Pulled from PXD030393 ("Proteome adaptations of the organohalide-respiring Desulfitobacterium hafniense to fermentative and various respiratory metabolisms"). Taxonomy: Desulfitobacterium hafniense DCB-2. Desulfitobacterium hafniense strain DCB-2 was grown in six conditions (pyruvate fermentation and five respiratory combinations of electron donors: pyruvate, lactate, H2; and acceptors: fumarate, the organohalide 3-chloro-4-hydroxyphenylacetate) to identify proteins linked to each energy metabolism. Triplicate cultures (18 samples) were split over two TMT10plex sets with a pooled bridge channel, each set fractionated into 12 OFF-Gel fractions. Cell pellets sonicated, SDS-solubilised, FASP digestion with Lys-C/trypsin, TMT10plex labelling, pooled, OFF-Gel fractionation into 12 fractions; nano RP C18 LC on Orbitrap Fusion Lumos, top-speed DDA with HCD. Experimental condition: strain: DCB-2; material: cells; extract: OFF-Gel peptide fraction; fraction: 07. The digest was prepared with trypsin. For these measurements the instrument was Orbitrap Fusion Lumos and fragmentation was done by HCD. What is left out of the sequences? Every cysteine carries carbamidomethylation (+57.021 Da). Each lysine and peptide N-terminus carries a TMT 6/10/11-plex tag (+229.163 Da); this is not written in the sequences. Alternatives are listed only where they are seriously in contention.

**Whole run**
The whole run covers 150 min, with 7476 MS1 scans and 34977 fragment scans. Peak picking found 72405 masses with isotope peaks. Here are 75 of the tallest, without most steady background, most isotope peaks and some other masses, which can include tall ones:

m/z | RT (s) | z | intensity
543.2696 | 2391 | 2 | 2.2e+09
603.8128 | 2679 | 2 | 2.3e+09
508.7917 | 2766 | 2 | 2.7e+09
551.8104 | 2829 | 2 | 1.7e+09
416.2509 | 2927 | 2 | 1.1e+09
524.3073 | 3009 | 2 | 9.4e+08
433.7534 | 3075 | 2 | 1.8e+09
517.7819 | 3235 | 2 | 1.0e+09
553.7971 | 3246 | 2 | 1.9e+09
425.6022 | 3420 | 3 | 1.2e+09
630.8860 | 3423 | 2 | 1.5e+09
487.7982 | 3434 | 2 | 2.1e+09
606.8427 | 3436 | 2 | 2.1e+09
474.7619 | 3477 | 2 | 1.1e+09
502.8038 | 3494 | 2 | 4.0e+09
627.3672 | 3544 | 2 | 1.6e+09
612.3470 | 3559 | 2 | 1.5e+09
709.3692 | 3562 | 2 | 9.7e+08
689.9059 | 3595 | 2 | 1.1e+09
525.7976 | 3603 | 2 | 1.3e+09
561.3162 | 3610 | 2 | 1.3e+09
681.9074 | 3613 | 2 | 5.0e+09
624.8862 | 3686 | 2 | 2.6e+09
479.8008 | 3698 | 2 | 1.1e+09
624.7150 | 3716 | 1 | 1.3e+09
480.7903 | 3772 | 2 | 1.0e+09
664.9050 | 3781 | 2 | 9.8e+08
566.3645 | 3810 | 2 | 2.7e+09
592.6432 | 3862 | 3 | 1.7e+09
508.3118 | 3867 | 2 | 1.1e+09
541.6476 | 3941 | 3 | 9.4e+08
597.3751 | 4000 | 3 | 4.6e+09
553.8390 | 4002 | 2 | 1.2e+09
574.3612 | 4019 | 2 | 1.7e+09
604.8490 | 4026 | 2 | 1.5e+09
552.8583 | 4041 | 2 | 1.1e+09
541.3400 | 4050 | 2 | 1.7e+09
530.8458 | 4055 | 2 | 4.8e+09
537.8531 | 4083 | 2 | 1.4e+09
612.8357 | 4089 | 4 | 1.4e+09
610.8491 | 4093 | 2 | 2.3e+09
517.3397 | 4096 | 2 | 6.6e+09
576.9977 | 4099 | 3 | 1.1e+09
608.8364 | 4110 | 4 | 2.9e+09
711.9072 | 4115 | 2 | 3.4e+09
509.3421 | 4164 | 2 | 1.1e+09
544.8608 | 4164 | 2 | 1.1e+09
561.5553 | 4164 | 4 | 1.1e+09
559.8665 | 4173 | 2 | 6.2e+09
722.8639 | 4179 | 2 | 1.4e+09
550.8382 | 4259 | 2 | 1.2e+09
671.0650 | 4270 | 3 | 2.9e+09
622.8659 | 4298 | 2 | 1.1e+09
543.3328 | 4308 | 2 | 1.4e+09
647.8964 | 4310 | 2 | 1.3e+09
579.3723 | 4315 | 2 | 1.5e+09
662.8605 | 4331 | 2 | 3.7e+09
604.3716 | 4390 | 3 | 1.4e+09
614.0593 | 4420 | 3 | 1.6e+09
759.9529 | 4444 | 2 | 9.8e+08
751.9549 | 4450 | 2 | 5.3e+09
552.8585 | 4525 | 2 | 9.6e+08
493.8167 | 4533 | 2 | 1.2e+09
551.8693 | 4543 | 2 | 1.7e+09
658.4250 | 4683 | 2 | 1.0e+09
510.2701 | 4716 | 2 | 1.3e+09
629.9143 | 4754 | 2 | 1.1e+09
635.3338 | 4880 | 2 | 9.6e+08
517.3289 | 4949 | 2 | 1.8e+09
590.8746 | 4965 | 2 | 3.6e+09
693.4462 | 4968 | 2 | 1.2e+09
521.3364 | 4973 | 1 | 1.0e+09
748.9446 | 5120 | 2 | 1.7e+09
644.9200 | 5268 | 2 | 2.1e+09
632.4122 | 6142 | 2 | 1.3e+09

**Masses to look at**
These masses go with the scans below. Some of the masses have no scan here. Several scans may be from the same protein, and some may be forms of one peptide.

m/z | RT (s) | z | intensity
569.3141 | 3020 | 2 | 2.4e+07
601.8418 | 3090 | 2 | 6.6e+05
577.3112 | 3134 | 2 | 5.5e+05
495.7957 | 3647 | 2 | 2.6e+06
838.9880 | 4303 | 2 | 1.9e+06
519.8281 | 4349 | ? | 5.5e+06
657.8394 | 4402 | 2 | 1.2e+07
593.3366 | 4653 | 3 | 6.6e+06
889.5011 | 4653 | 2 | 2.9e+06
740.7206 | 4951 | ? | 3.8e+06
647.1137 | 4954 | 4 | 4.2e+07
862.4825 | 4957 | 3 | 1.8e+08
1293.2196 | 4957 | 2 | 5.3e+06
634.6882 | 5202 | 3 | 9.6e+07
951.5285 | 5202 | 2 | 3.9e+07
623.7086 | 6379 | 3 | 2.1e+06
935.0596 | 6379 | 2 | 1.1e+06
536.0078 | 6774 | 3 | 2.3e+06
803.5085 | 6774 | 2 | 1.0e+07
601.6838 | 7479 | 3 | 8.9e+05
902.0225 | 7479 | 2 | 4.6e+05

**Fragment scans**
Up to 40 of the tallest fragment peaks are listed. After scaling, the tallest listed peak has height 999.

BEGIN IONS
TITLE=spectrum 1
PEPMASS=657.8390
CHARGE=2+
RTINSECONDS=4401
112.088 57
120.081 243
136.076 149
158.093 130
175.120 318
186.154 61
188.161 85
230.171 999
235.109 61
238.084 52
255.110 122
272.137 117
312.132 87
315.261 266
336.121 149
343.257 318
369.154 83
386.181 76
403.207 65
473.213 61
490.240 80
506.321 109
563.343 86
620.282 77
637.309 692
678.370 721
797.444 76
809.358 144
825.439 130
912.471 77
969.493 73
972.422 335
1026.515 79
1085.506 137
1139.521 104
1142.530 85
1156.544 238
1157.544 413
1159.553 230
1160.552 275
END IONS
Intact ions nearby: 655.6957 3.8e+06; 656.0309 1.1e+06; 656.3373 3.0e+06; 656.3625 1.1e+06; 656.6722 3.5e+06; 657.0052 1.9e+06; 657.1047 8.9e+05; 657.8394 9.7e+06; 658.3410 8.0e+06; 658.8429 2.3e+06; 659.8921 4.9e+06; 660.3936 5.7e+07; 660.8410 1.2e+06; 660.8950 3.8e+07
Sequences that fit: {"LYGDFSGGNR": "99%"}
Source protein: cysteine desulfurase (Dhaf_3910, B8FSD7)
Annotation: y1 = 175.120, y4 = 403.207, y5 = 490.240, y6 = 637.309, y8 = 809.358, y9 = 972.422, b1 = 343.257, b2 = 506.321, b3 = 563.343, b4 = 678.370, b5 = 825.439, b6 = 912.471, b7 = 969.493, b8 = 1026.515, y1-17 = 158.093, y2-17 = 272.137, y4-17 = 386.181, y5-17 = 473.213, y6-17 = 620.282, a1 = 315.261, a5 = 797.444, int. FS = 235.109, int. YGD = 336.121, immonium R-17 = 112.088, immonium F = 120.081, immonium Y = 136.076, cleaved tag = 230.171

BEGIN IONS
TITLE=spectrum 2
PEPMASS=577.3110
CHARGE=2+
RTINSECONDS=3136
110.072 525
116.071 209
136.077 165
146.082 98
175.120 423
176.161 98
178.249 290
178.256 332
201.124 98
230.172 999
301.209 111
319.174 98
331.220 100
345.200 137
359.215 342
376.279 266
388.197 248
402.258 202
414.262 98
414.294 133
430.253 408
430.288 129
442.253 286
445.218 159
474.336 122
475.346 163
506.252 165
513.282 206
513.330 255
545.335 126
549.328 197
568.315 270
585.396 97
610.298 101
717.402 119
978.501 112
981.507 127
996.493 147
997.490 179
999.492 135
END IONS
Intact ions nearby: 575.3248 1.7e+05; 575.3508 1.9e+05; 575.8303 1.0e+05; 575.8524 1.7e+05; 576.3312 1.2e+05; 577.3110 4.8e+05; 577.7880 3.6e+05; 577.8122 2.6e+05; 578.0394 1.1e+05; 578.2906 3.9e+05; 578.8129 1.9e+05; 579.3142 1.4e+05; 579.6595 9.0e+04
Sequences that fit: {"TVETGM[Dioxidation]VR": "40%"}
Source protein: cysteine desulfurase (Dhaf_3910, B8FSD7), if the peptide is right
Annotation: y1 = 175.120, b1 = 331.220, b2 = 430.288, b5 = 717.402, cleaved tag = 230.172

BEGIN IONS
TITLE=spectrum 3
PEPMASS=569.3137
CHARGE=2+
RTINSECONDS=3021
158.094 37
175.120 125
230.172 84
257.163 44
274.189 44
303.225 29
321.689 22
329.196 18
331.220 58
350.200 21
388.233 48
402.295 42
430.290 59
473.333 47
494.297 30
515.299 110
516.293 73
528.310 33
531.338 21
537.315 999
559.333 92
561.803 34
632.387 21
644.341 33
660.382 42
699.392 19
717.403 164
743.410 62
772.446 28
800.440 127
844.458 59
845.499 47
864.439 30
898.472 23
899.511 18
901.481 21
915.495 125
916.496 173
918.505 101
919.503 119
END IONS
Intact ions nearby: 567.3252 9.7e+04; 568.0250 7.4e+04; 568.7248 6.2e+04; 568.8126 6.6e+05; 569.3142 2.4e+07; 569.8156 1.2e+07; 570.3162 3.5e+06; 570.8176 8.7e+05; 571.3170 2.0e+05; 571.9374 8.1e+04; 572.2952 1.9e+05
Sequences that fit: {"TVETGM[Oxidation]VR": "99%"}
Source protein: cysteine desulfurase (Dhaf_3910, B8FSD7)
Annotation: y1 = 175.120, y2 = 274.189, b1 = 331.220, b2 = 430.290, b3 = 559.333, b4 = 660.382, b5 = 717.403, b6 = 864.439, y1-17 = 158.094, y2-17 = 257.163, y5-64 = 515.299, y6-64 = 644.341, y7-64 = 743.410, b5-18 = 699.392, b6-64 = 800.440, b7-64 = 899.511, a1 = 303.225, a2 = 402.295, a3 = 531.338, a4 = 632.387, prec-64^2 = 537.315, cleaved tag = 230.172

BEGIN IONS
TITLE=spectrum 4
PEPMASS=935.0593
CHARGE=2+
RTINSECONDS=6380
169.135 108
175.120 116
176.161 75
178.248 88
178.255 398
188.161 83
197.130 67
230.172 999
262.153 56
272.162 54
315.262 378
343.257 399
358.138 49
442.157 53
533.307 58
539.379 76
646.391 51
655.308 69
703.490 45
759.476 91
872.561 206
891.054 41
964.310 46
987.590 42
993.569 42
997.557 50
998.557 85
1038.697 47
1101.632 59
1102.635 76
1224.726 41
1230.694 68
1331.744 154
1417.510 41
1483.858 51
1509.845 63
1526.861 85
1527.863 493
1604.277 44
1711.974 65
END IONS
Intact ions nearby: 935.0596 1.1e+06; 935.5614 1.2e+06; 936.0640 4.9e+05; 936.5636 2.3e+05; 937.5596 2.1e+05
Sequences that fit: {"LPVTQNDILIGTISR": "99%"}
Source protein: Drug resistance transporter, EmrB/QacA subfamily (Dhaf_1686, B8FPR8)
Annotation: y1 = 175.120, y2 = 262.153, y5 = 533.307, y6 = 646.391, y7 = 759.476, y8 = 872.561, y9 = 987.590, y10 = 1101.632, y14 = 1526.861, b1 = 343.257, b3 = 539.379, b7 = 997.557, y14-17 = 1509.845, a1 = 315.262, int. IGT = 272.162, int. QND = 358.138, int. PVTQND = 655.308, cleaved tag = 230.172, y10+i = 1102.635

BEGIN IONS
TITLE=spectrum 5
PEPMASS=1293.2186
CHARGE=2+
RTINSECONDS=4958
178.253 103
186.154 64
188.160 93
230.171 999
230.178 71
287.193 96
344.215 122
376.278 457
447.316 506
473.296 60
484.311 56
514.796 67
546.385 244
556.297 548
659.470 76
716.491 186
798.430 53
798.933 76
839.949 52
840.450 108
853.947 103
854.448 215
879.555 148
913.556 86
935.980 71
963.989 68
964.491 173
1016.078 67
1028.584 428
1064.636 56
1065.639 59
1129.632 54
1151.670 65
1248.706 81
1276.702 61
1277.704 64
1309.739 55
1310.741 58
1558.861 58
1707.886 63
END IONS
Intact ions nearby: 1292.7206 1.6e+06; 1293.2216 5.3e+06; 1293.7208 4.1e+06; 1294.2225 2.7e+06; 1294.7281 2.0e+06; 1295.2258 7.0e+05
Sequences that fit: {"GGPDKDTFSASGQYGLVAK": "99%"}
Source protein: Major membrane immunogen, membrane-anchored lipoprotein (Dhaf_1503, B8FP30)
Annotation: y1 = 376.278, y2 = 447.316, y3 = 546.385, y4 = 659.470, y5 = 716.491, y6 = 879.555, y8 = 1064.636, y9 = 1151.670, y11 = 1309.739, b1 = 287.193, b2 = 344.215, b4 = 556.297, b5 = 913.556, b6 = 1028.584, b7 = 1129.632, b8 = 1276.702, b13^2 = 853.947, b15^2 = 963.989, a8 = 1248.706, int. DK = 473.296, cleaved tag = 230.171, y8+i = 1065.639, b8+i = 1277.704, y11+i = 1310.741

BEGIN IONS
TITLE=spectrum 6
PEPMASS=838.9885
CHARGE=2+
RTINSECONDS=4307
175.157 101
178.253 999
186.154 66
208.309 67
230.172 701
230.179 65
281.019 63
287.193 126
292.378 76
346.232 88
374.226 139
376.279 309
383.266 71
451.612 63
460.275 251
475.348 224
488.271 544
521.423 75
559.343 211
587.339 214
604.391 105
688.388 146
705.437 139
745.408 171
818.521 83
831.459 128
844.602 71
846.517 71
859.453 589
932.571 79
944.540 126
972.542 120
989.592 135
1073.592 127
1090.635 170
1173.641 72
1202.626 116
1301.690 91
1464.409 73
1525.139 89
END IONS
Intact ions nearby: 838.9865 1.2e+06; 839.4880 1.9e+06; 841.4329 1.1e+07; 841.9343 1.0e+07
Sequences that fit: {"GSNVTGNITEVK": "99%"}
Source protein: cysteine desulfurase (Dhaf_3910, B8FSD7)
Annotation: y1 = 376.279, y2 = 475.348, y3 = 604.391, y4 = 705.437, y5 = 818.521, y6 = 932.571, y7 = 989.592, y8 = 1090.635, b1 = 287.193, b2 = 374.226, b3 = 488.271, b4 = 587.339, b5 = 688.388, b6 = 745.408, b7 = 859.453, b8 = 972.542, b9 = 1073.592, b10 = 1202.626, b11 = 1301.690, a2 = 346.232, a3 = 460.275, a4 = 559.343, a7 = 831.459, a8 = 944.540, cleaved tag = 230.172

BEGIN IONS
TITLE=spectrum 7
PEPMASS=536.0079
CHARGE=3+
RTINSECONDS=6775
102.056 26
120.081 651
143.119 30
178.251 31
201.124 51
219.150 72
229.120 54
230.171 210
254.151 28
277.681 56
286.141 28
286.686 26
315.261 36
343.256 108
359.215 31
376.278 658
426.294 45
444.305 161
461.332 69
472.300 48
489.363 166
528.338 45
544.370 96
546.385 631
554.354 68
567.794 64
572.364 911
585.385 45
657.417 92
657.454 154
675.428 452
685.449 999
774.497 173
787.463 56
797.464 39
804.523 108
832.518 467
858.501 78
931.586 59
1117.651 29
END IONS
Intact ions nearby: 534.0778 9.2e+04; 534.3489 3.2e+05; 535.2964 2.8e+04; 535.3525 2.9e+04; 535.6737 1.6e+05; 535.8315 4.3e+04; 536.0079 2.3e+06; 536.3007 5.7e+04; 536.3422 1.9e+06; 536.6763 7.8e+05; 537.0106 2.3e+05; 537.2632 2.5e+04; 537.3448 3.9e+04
Sequences that fit: {"LTQLFVEGIK": "99%"}
Source protein: cysteine desulfurase (Dhaf_3910, B8FSD7)
Annotation: y1 = 376.278, y2 = 489.363, y3 = 546.385, y4 = 675.428, y5 = 774.497, b1 = 343.256, b2 = 444.305, b3 = 572.364, b4 = 685.449, b5 = 832.518, b6 = 931.586, b8 = 1117.651, y4-18 = 657.417, b2-18 = 426.294, b3-18 = 554.354, a1 = 315.261, a3 = 544.370, a4 = 657.454, a5 = 804.523, int. VE-28 = 201.124, int. VE = 229.120, int. VEG = 286.141, immonium E = 102.056, immonium F = 120.081, cleaved tag = 230.171

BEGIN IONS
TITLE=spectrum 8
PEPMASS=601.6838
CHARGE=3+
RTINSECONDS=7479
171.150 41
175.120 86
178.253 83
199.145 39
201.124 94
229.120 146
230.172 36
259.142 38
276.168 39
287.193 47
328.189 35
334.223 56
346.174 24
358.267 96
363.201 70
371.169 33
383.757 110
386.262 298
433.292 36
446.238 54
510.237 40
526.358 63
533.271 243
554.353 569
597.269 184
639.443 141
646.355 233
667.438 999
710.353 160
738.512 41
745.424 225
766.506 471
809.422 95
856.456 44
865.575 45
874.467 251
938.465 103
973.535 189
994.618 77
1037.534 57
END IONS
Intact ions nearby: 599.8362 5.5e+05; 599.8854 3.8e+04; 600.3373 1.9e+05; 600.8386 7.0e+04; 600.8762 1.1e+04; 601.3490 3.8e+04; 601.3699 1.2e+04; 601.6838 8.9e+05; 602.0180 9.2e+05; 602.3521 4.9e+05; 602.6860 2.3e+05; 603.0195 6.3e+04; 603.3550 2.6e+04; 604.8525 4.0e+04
Sequences that fit: {"GVPALVVEVLSM[Oxidation]STR": "99%"}
Source protein: Prevent-host-death family protein (Dhaf_2156, B8FS52)
Annotation: y1 = 175.120, y2 = 276.168, y3 = 363.201, y4 = 510.237, y5 = 597.269, y6 = 710.353, y7 = 809.422, y8 = 938.465, y9 = 1037.534, b1 = 287.193, b2 = 386.262, b4 = 554.353, b5 = 667.438, b6 = 766.506, b7 = 865.575, b8 = 994.618, y2-17 = 259.142, y3-17 = 346.174, y4-64 = 446.238, y5-64 = 533.271, y6-64 = 646.355, y7-64 = 745.424, y8-64 = 874.467, y9-64 = 973.535, a2 = 358.267, a4 = 526.358, a5 = 639.443, a6 = 738.512, int. VV-28 = 171.150, int. VV = 199.145, int. LS = 201.124, int. VE = 229.120, int. VVE = 328.189, cleaved tag = 230.172

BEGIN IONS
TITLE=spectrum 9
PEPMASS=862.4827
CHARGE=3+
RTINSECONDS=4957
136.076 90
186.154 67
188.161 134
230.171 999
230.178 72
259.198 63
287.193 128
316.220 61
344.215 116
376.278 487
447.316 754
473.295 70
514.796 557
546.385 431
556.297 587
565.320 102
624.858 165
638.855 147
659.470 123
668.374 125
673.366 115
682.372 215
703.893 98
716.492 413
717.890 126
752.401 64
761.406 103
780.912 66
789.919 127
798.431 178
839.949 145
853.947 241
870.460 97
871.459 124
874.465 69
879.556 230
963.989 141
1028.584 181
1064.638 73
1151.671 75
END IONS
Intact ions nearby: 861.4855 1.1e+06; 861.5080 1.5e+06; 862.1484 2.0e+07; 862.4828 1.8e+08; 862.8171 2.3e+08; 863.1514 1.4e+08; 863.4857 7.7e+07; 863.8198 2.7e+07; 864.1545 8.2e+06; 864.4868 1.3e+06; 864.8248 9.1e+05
The same neutral mass as scan 5, at another charge and at about the same time. The peaks in common include that scan's y1, y2, y3, y4, y5, y6, y8 and y9.
Sequences that fit: {"GGPDKDTFSASGQYGLVAK": "99%"}
Source protein: Major membrane immunogen, membrane-anchored lipoprotein (Dhaf_1503, B8FP30)
Annotation: y1 = 376.278, y2 = 447.316, y3 = 546.385, y4 = 659.470, y5 = 716.492, y6 = 879.556, y8 = 1064.638, y9 = 1151.671, b1 = 287.193, b2 = 344.215, b4 = 556.297, b6 = 1028.584, b6^2 = 514.796, b7^2 = 565.320, b8^2 = 638.855, b9^2 = 682.372, b10^2 = 717.890, b11^2 = 761.406, b12^2 = 789.919, b13^2 = 853.947, b15^2 = 963.989, b9-18^2 = 673.366, b11-18^2 = 752.401, b12-18^2 = 780.912, a1 = 259.198, a2 = 316.220, int. DK = 473.295, immonium Y = 136.076, cleaved tag = 230.171

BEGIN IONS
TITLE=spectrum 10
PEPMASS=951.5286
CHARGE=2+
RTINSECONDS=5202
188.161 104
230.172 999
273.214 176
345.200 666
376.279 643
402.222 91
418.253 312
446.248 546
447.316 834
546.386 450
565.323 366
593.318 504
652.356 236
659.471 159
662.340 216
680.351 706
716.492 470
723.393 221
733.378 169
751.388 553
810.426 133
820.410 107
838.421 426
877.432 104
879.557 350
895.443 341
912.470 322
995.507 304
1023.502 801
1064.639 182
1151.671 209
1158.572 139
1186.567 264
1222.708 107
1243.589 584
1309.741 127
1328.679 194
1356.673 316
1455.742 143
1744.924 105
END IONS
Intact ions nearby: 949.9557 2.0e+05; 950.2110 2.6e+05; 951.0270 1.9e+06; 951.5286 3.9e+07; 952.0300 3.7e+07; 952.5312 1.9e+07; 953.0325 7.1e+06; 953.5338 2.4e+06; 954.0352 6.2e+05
Compared with scan 5, the neutral mass is about 683.38 Da lighter. Shared peaks include scan 5's y2, y3, y4, y5, y6, y8, y9 and y11. Shifted by that mass: scan 5's b6 to 345.200 (b1 here), b7 to 446.248 (b2 here), b8 to 593.318 (b3 here).
Sequences that fit: {"DTFSASGQYGLVAK": "99%"}
Source protein: Major membrane immunogen, membrane-anchored lipoprotein (Dhaf_1503, B8FP30)
Annotation: y1 = 376.279, y2 = 447.316, y3 = 546.386, y4 = 659.471, y5 = 716.492, y6 = 879.557, y8 = 1064.639, y9 = 1151.671, y10 = 1222.708, y11 = 1309.741, b1 = 345.200, b2 = 446.248, b3 = 593.318, b4 = 680.351, b5 = 751.388, b6 = 838.421, b7 = 895.443, b8 = 1023.502, b9 = 1186.567, b10 = 1243.589, b11 = 1356.673, b12 = 1455.742, b4-18 = 662.340, b5-18 = 733.378, b6-18 = 820.410, b7-18 = 877.432, a2 = 418.253, a3 = 565.323, a4 = 652.356, a5 = 723.393, a6 = 810.426, a8 = 995.507, a9 = 1158.572, a11 = 1328.679, cleaved tag = 230.172

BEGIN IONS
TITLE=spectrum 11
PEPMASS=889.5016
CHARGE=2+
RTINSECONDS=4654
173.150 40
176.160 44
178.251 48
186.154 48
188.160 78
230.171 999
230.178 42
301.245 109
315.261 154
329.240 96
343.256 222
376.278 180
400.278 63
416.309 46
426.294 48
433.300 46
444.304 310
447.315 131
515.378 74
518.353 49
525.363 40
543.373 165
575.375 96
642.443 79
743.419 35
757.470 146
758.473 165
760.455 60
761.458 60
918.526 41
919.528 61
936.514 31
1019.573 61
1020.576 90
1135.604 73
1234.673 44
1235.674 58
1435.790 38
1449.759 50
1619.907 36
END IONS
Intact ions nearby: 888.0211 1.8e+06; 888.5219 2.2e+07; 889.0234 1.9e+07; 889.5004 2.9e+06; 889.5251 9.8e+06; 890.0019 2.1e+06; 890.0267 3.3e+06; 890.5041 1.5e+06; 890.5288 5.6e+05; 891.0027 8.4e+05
Sequences that fit: {"VPSTEVQNNFGK": "90%"}
Source protein: Prevent-host-death family protein (Dhaf_2156, B8FS52)
Annotation: y1 = 376.278, y2 = 433.300, y6 = 936.514, y11 = 1449.759, b1 = 329.240, b2 = 426.294, b5 = 743.419, a1 = 301.245, cleaved tag = 230.171
Apparently also in the isolation window: LTVVDTGTGQGAAK (2+), giving b2 = 444.304, y2 = 447.315, y3 = 518.353, b3 = 543.373, y4 = 575.375, b4 = 642.443, b5 = 757.470, y6 = 760.455, y8 = 918.526, y9 = 1019.573

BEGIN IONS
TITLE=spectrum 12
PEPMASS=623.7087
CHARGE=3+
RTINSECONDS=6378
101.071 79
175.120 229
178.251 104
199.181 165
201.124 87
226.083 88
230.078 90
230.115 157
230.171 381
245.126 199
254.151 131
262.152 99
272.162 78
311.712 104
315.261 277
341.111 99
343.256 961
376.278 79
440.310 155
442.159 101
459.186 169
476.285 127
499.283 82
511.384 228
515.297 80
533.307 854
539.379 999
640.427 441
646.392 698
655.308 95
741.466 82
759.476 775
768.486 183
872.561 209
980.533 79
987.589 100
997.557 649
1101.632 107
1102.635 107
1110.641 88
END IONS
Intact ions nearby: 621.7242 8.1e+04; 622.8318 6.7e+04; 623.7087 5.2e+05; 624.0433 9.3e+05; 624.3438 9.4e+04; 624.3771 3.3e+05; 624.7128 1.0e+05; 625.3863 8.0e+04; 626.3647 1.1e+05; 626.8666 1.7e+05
The same neutral mass as scan 4, in a different charge state and at about the same time. Recurring here: scan 4's y1, y2, y5, y6, y7, y8, y9 and y10.
Sequences that fit: {"LPVTQNDILIGTISR": "99%"}
Source protein: Drug resistance transporter, EmrB/QacA subfamily (Dhaf_1686, B8FPR8)
Annotation: y1 = 175.120, y2 = 262.152, y4 = 476.285, y5 = 533.307, y6 = 646.392, y7 = 759.476, y8 = 872.561, y9 = 987.589, y10 = 1101.632, b1 = 343.256, b2 = 440.310, b3 = 539.379, b4 = 640.427, b5 = 768.486, b7 = 997.557, b8 = 1110.641, y2-17 = 245.126, y5-18 = 515.297, y7-18 = 741.466, b7-17 = 980.533, a1 = 315.261, a3 = 511.384, int. VT = 201.124, int. ND = 230.078, int. TQ = 230.115, int. IGT-18 = 254.151, int. IGT = 272.162, int. TQND = 459.186, int. PVTQND = 655.308, immonium Q = 101.071, cleaved tag = 230.171, y10+i = 1102.635

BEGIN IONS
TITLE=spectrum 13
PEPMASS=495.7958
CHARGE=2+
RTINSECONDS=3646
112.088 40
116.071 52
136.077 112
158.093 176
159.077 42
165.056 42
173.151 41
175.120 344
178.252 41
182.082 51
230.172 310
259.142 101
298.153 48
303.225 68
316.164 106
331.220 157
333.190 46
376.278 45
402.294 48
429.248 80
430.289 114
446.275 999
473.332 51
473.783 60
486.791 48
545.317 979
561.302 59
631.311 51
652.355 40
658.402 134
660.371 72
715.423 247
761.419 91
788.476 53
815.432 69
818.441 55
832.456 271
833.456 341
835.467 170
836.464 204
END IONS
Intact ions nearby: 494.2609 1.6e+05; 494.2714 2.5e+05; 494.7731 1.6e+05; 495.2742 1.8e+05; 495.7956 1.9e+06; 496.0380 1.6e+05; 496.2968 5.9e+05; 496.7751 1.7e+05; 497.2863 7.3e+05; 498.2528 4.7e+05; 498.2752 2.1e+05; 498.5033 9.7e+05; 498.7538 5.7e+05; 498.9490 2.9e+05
Sequences that fit: {"TVDLGTR": "99%"}
Source protein: Uncharacterized protein (Dhaf_0385, B8G1S9)
Annotation: y1 = 175.120, y3 = 333.190, y4 = 446.275, y5 = 561.302, y6 = 660.371, b1 = 331.220, b2 = 430.289, b3 = 545.317, b4 = 658.402, b5 = 715.423, y1-17 = 158.093, y2-17 = 259.142, y3-17 = 316.164, y4-17 = 429.248, a1 = 303.225, a2 = 402.294, prec-18^2 = 486.791, int. GT = 159.077, immonium R-17 = 112.088, cleaved tag = 230.172

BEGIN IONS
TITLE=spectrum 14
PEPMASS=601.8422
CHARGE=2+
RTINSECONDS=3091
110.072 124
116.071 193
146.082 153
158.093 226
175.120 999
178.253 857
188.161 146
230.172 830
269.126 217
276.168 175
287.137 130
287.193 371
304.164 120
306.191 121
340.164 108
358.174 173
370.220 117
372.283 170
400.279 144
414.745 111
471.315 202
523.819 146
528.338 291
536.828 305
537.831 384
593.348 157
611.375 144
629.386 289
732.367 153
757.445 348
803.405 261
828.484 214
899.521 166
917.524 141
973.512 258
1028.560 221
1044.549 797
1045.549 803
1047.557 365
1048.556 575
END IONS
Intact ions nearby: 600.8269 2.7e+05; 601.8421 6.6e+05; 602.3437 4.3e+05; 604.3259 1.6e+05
Sequences that fit: {"GIAGTQAAQ[Deamidated]R": "99%"}
Source protein: ABC transporter related (Dhaf_2657, B8FW71)
Annotation: y1 = 175.120, y2 = 304.164, y7 = 732.367, y8 = 803.405, b1 = 287.193, b2 = 400.279, b3 = 471.315, b4 = 528.338, b5 = 629.386, b6 = 757.445, b7 = 828.484, b8 = 899.521, b9 = 1028.560, y1-17 = 158.093, y2-17 = 287.137, y3-17 = 358.174, b5-18 = 611.375, a2 = 372.283, cleaved tag = 230.172

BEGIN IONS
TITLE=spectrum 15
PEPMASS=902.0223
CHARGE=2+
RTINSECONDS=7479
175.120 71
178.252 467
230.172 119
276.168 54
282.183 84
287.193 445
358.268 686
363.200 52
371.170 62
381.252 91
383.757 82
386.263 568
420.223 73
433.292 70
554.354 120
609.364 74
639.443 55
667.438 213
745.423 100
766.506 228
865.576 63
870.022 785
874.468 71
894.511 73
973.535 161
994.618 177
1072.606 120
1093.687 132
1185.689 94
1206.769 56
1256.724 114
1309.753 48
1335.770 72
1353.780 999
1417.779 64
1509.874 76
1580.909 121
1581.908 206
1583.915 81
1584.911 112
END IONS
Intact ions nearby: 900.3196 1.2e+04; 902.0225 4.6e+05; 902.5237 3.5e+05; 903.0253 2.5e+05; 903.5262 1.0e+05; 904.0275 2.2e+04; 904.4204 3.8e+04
The same neutral mass as scan 8, at another charge and at about the same time. Recurring here: that scan's b4, b5, b6, b7, b8, y1, y2 and y3.
Sequences that fit: {"GVPALVVEVLSM[Oxidation]STR": "99%"}
Source protein: Prevent-host-death family protein (Dhaf_2156, B8FS52)
Annotation: y1 = 175.120, y2 = 276.168, y3 = 363.200, y13 = 1417.779, b1 = 287.193, b2 = 386.263, b4 = 554.354, b5 = 667.438, b6 = 766.506, b7 = 865.576, b8 = 994.618, b9 = 1093.687, b10 = 1206.769, y7-64 = 745.423, y8-64 = 874.468, y9-64 = 973.535, y10-64 = 1072.606, y11-64 = 1185.689, y12-64 = 1256.724, y13-64 = 1353.780, b13-18 = 1509.874, a2 = 358.268, a5 = 639.443, prec-64^2 = 870.022, int. PAL = 282.183, int. VPAL = 381.252, int. PALVVE = 609.364, cleaved tag = 230.172

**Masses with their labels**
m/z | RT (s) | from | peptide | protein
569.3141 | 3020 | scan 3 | TVETGM[Oxidation]VR | cysteine desulfurase (B8FSD7)
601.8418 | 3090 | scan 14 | GIAGTQAAQ[Deamidated]R | ABC transporter related (B8FW71)
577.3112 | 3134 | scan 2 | TVETGM[Dioxidation]VR (only a guess) | cysteine desulfurase (B8FSD7), if the peptide is right
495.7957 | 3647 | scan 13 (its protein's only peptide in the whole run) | TVDLGTR | Uncharacterized protein (B8G1S9) (rests on one peptide)
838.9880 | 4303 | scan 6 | GSNVTGNITEVK | cysteine desulfurase (B8FSD7)
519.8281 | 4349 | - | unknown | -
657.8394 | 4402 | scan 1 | LYGDFSGGNR | cysteine desulfurase (B8FSD7)
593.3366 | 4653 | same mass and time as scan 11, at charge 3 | VPSTEVQNNFGK | Prevent-host-death family protein (B8FS52)
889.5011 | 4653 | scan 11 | VPSTEVQNNFGK | Prevent-host-death family protein (B8FS52)
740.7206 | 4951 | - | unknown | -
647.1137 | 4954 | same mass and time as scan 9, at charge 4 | GGPDKDTFSASGQYGLVAK | Major membrane immunogen, membrane-anchored lipoprotein (B8FP30)
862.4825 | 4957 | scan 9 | GGPDKDTFSASGQYGLVAK | Major membrane immunogen, membrane-anchored lipoprotein (B8FP30)
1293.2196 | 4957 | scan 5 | GGPDKDTFSASGQYGLVAK | Major membrane immunogen, membrane-anchored lipoprotein (B8FP30)
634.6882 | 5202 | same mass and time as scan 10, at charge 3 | DTFSASGQYGLVAK | Major membrane immunogen, membrane-anchored lipoprotein (B8FP30)
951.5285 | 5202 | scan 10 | DTFSASGQYGLVAK | Major membrane immunogen, membrane-anchored lipoprotein (B8FP30)
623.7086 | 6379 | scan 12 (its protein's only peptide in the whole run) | LPVTQNDILIGTISR | Drug resistance transporter, EmrB/QacA subfamily (B8FPR8) (rests on one peptide)
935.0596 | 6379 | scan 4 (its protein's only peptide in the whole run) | LPVTQNDILIGTISR | Drug resistance transporter, EmrB/QacA subfamily (B8FPR8) (rests on one peptide)
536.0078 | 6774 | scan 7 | LTQLFVEGIK | cysteine desulfurase (B8FSD7)
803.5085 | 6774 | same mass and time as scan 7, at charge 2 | LTQLFVEGIK | cysteine desulfurase (B8FSD7)
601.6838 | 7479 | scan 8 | GVPALVVEVLSM[Oxidation]STR | Prevent-host-death family protein (B8FS52)
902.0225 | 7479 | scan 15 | GVPALVVEVLSM[Oxidation]STR | Prevent-host-death family protein (B8FS52)

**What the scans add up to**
- Scans 1, 3, 6 and 7: 4 peptides of cysteine desulfurase (Dhaf_3910, B8FSD7). These scans cover residues 142-153, 272-281, 288-297 and 341-348 of its 376 residues. Scan 2 may belong here too.
- Scans 5, 9 and 10: 2 peptides of Major membrane immunogen, membrane-anchored lipoprotein (Dhaf_1503, B8FP30). These scans cover residues 84-102 of its 415 residues.
- Scans 8, 11 and 15: 2 peptides of Prevent-host-death family protein (Dhaf_2156, B8FS52). These scans cover residues 3-14 and 157-171 of its 242 residues.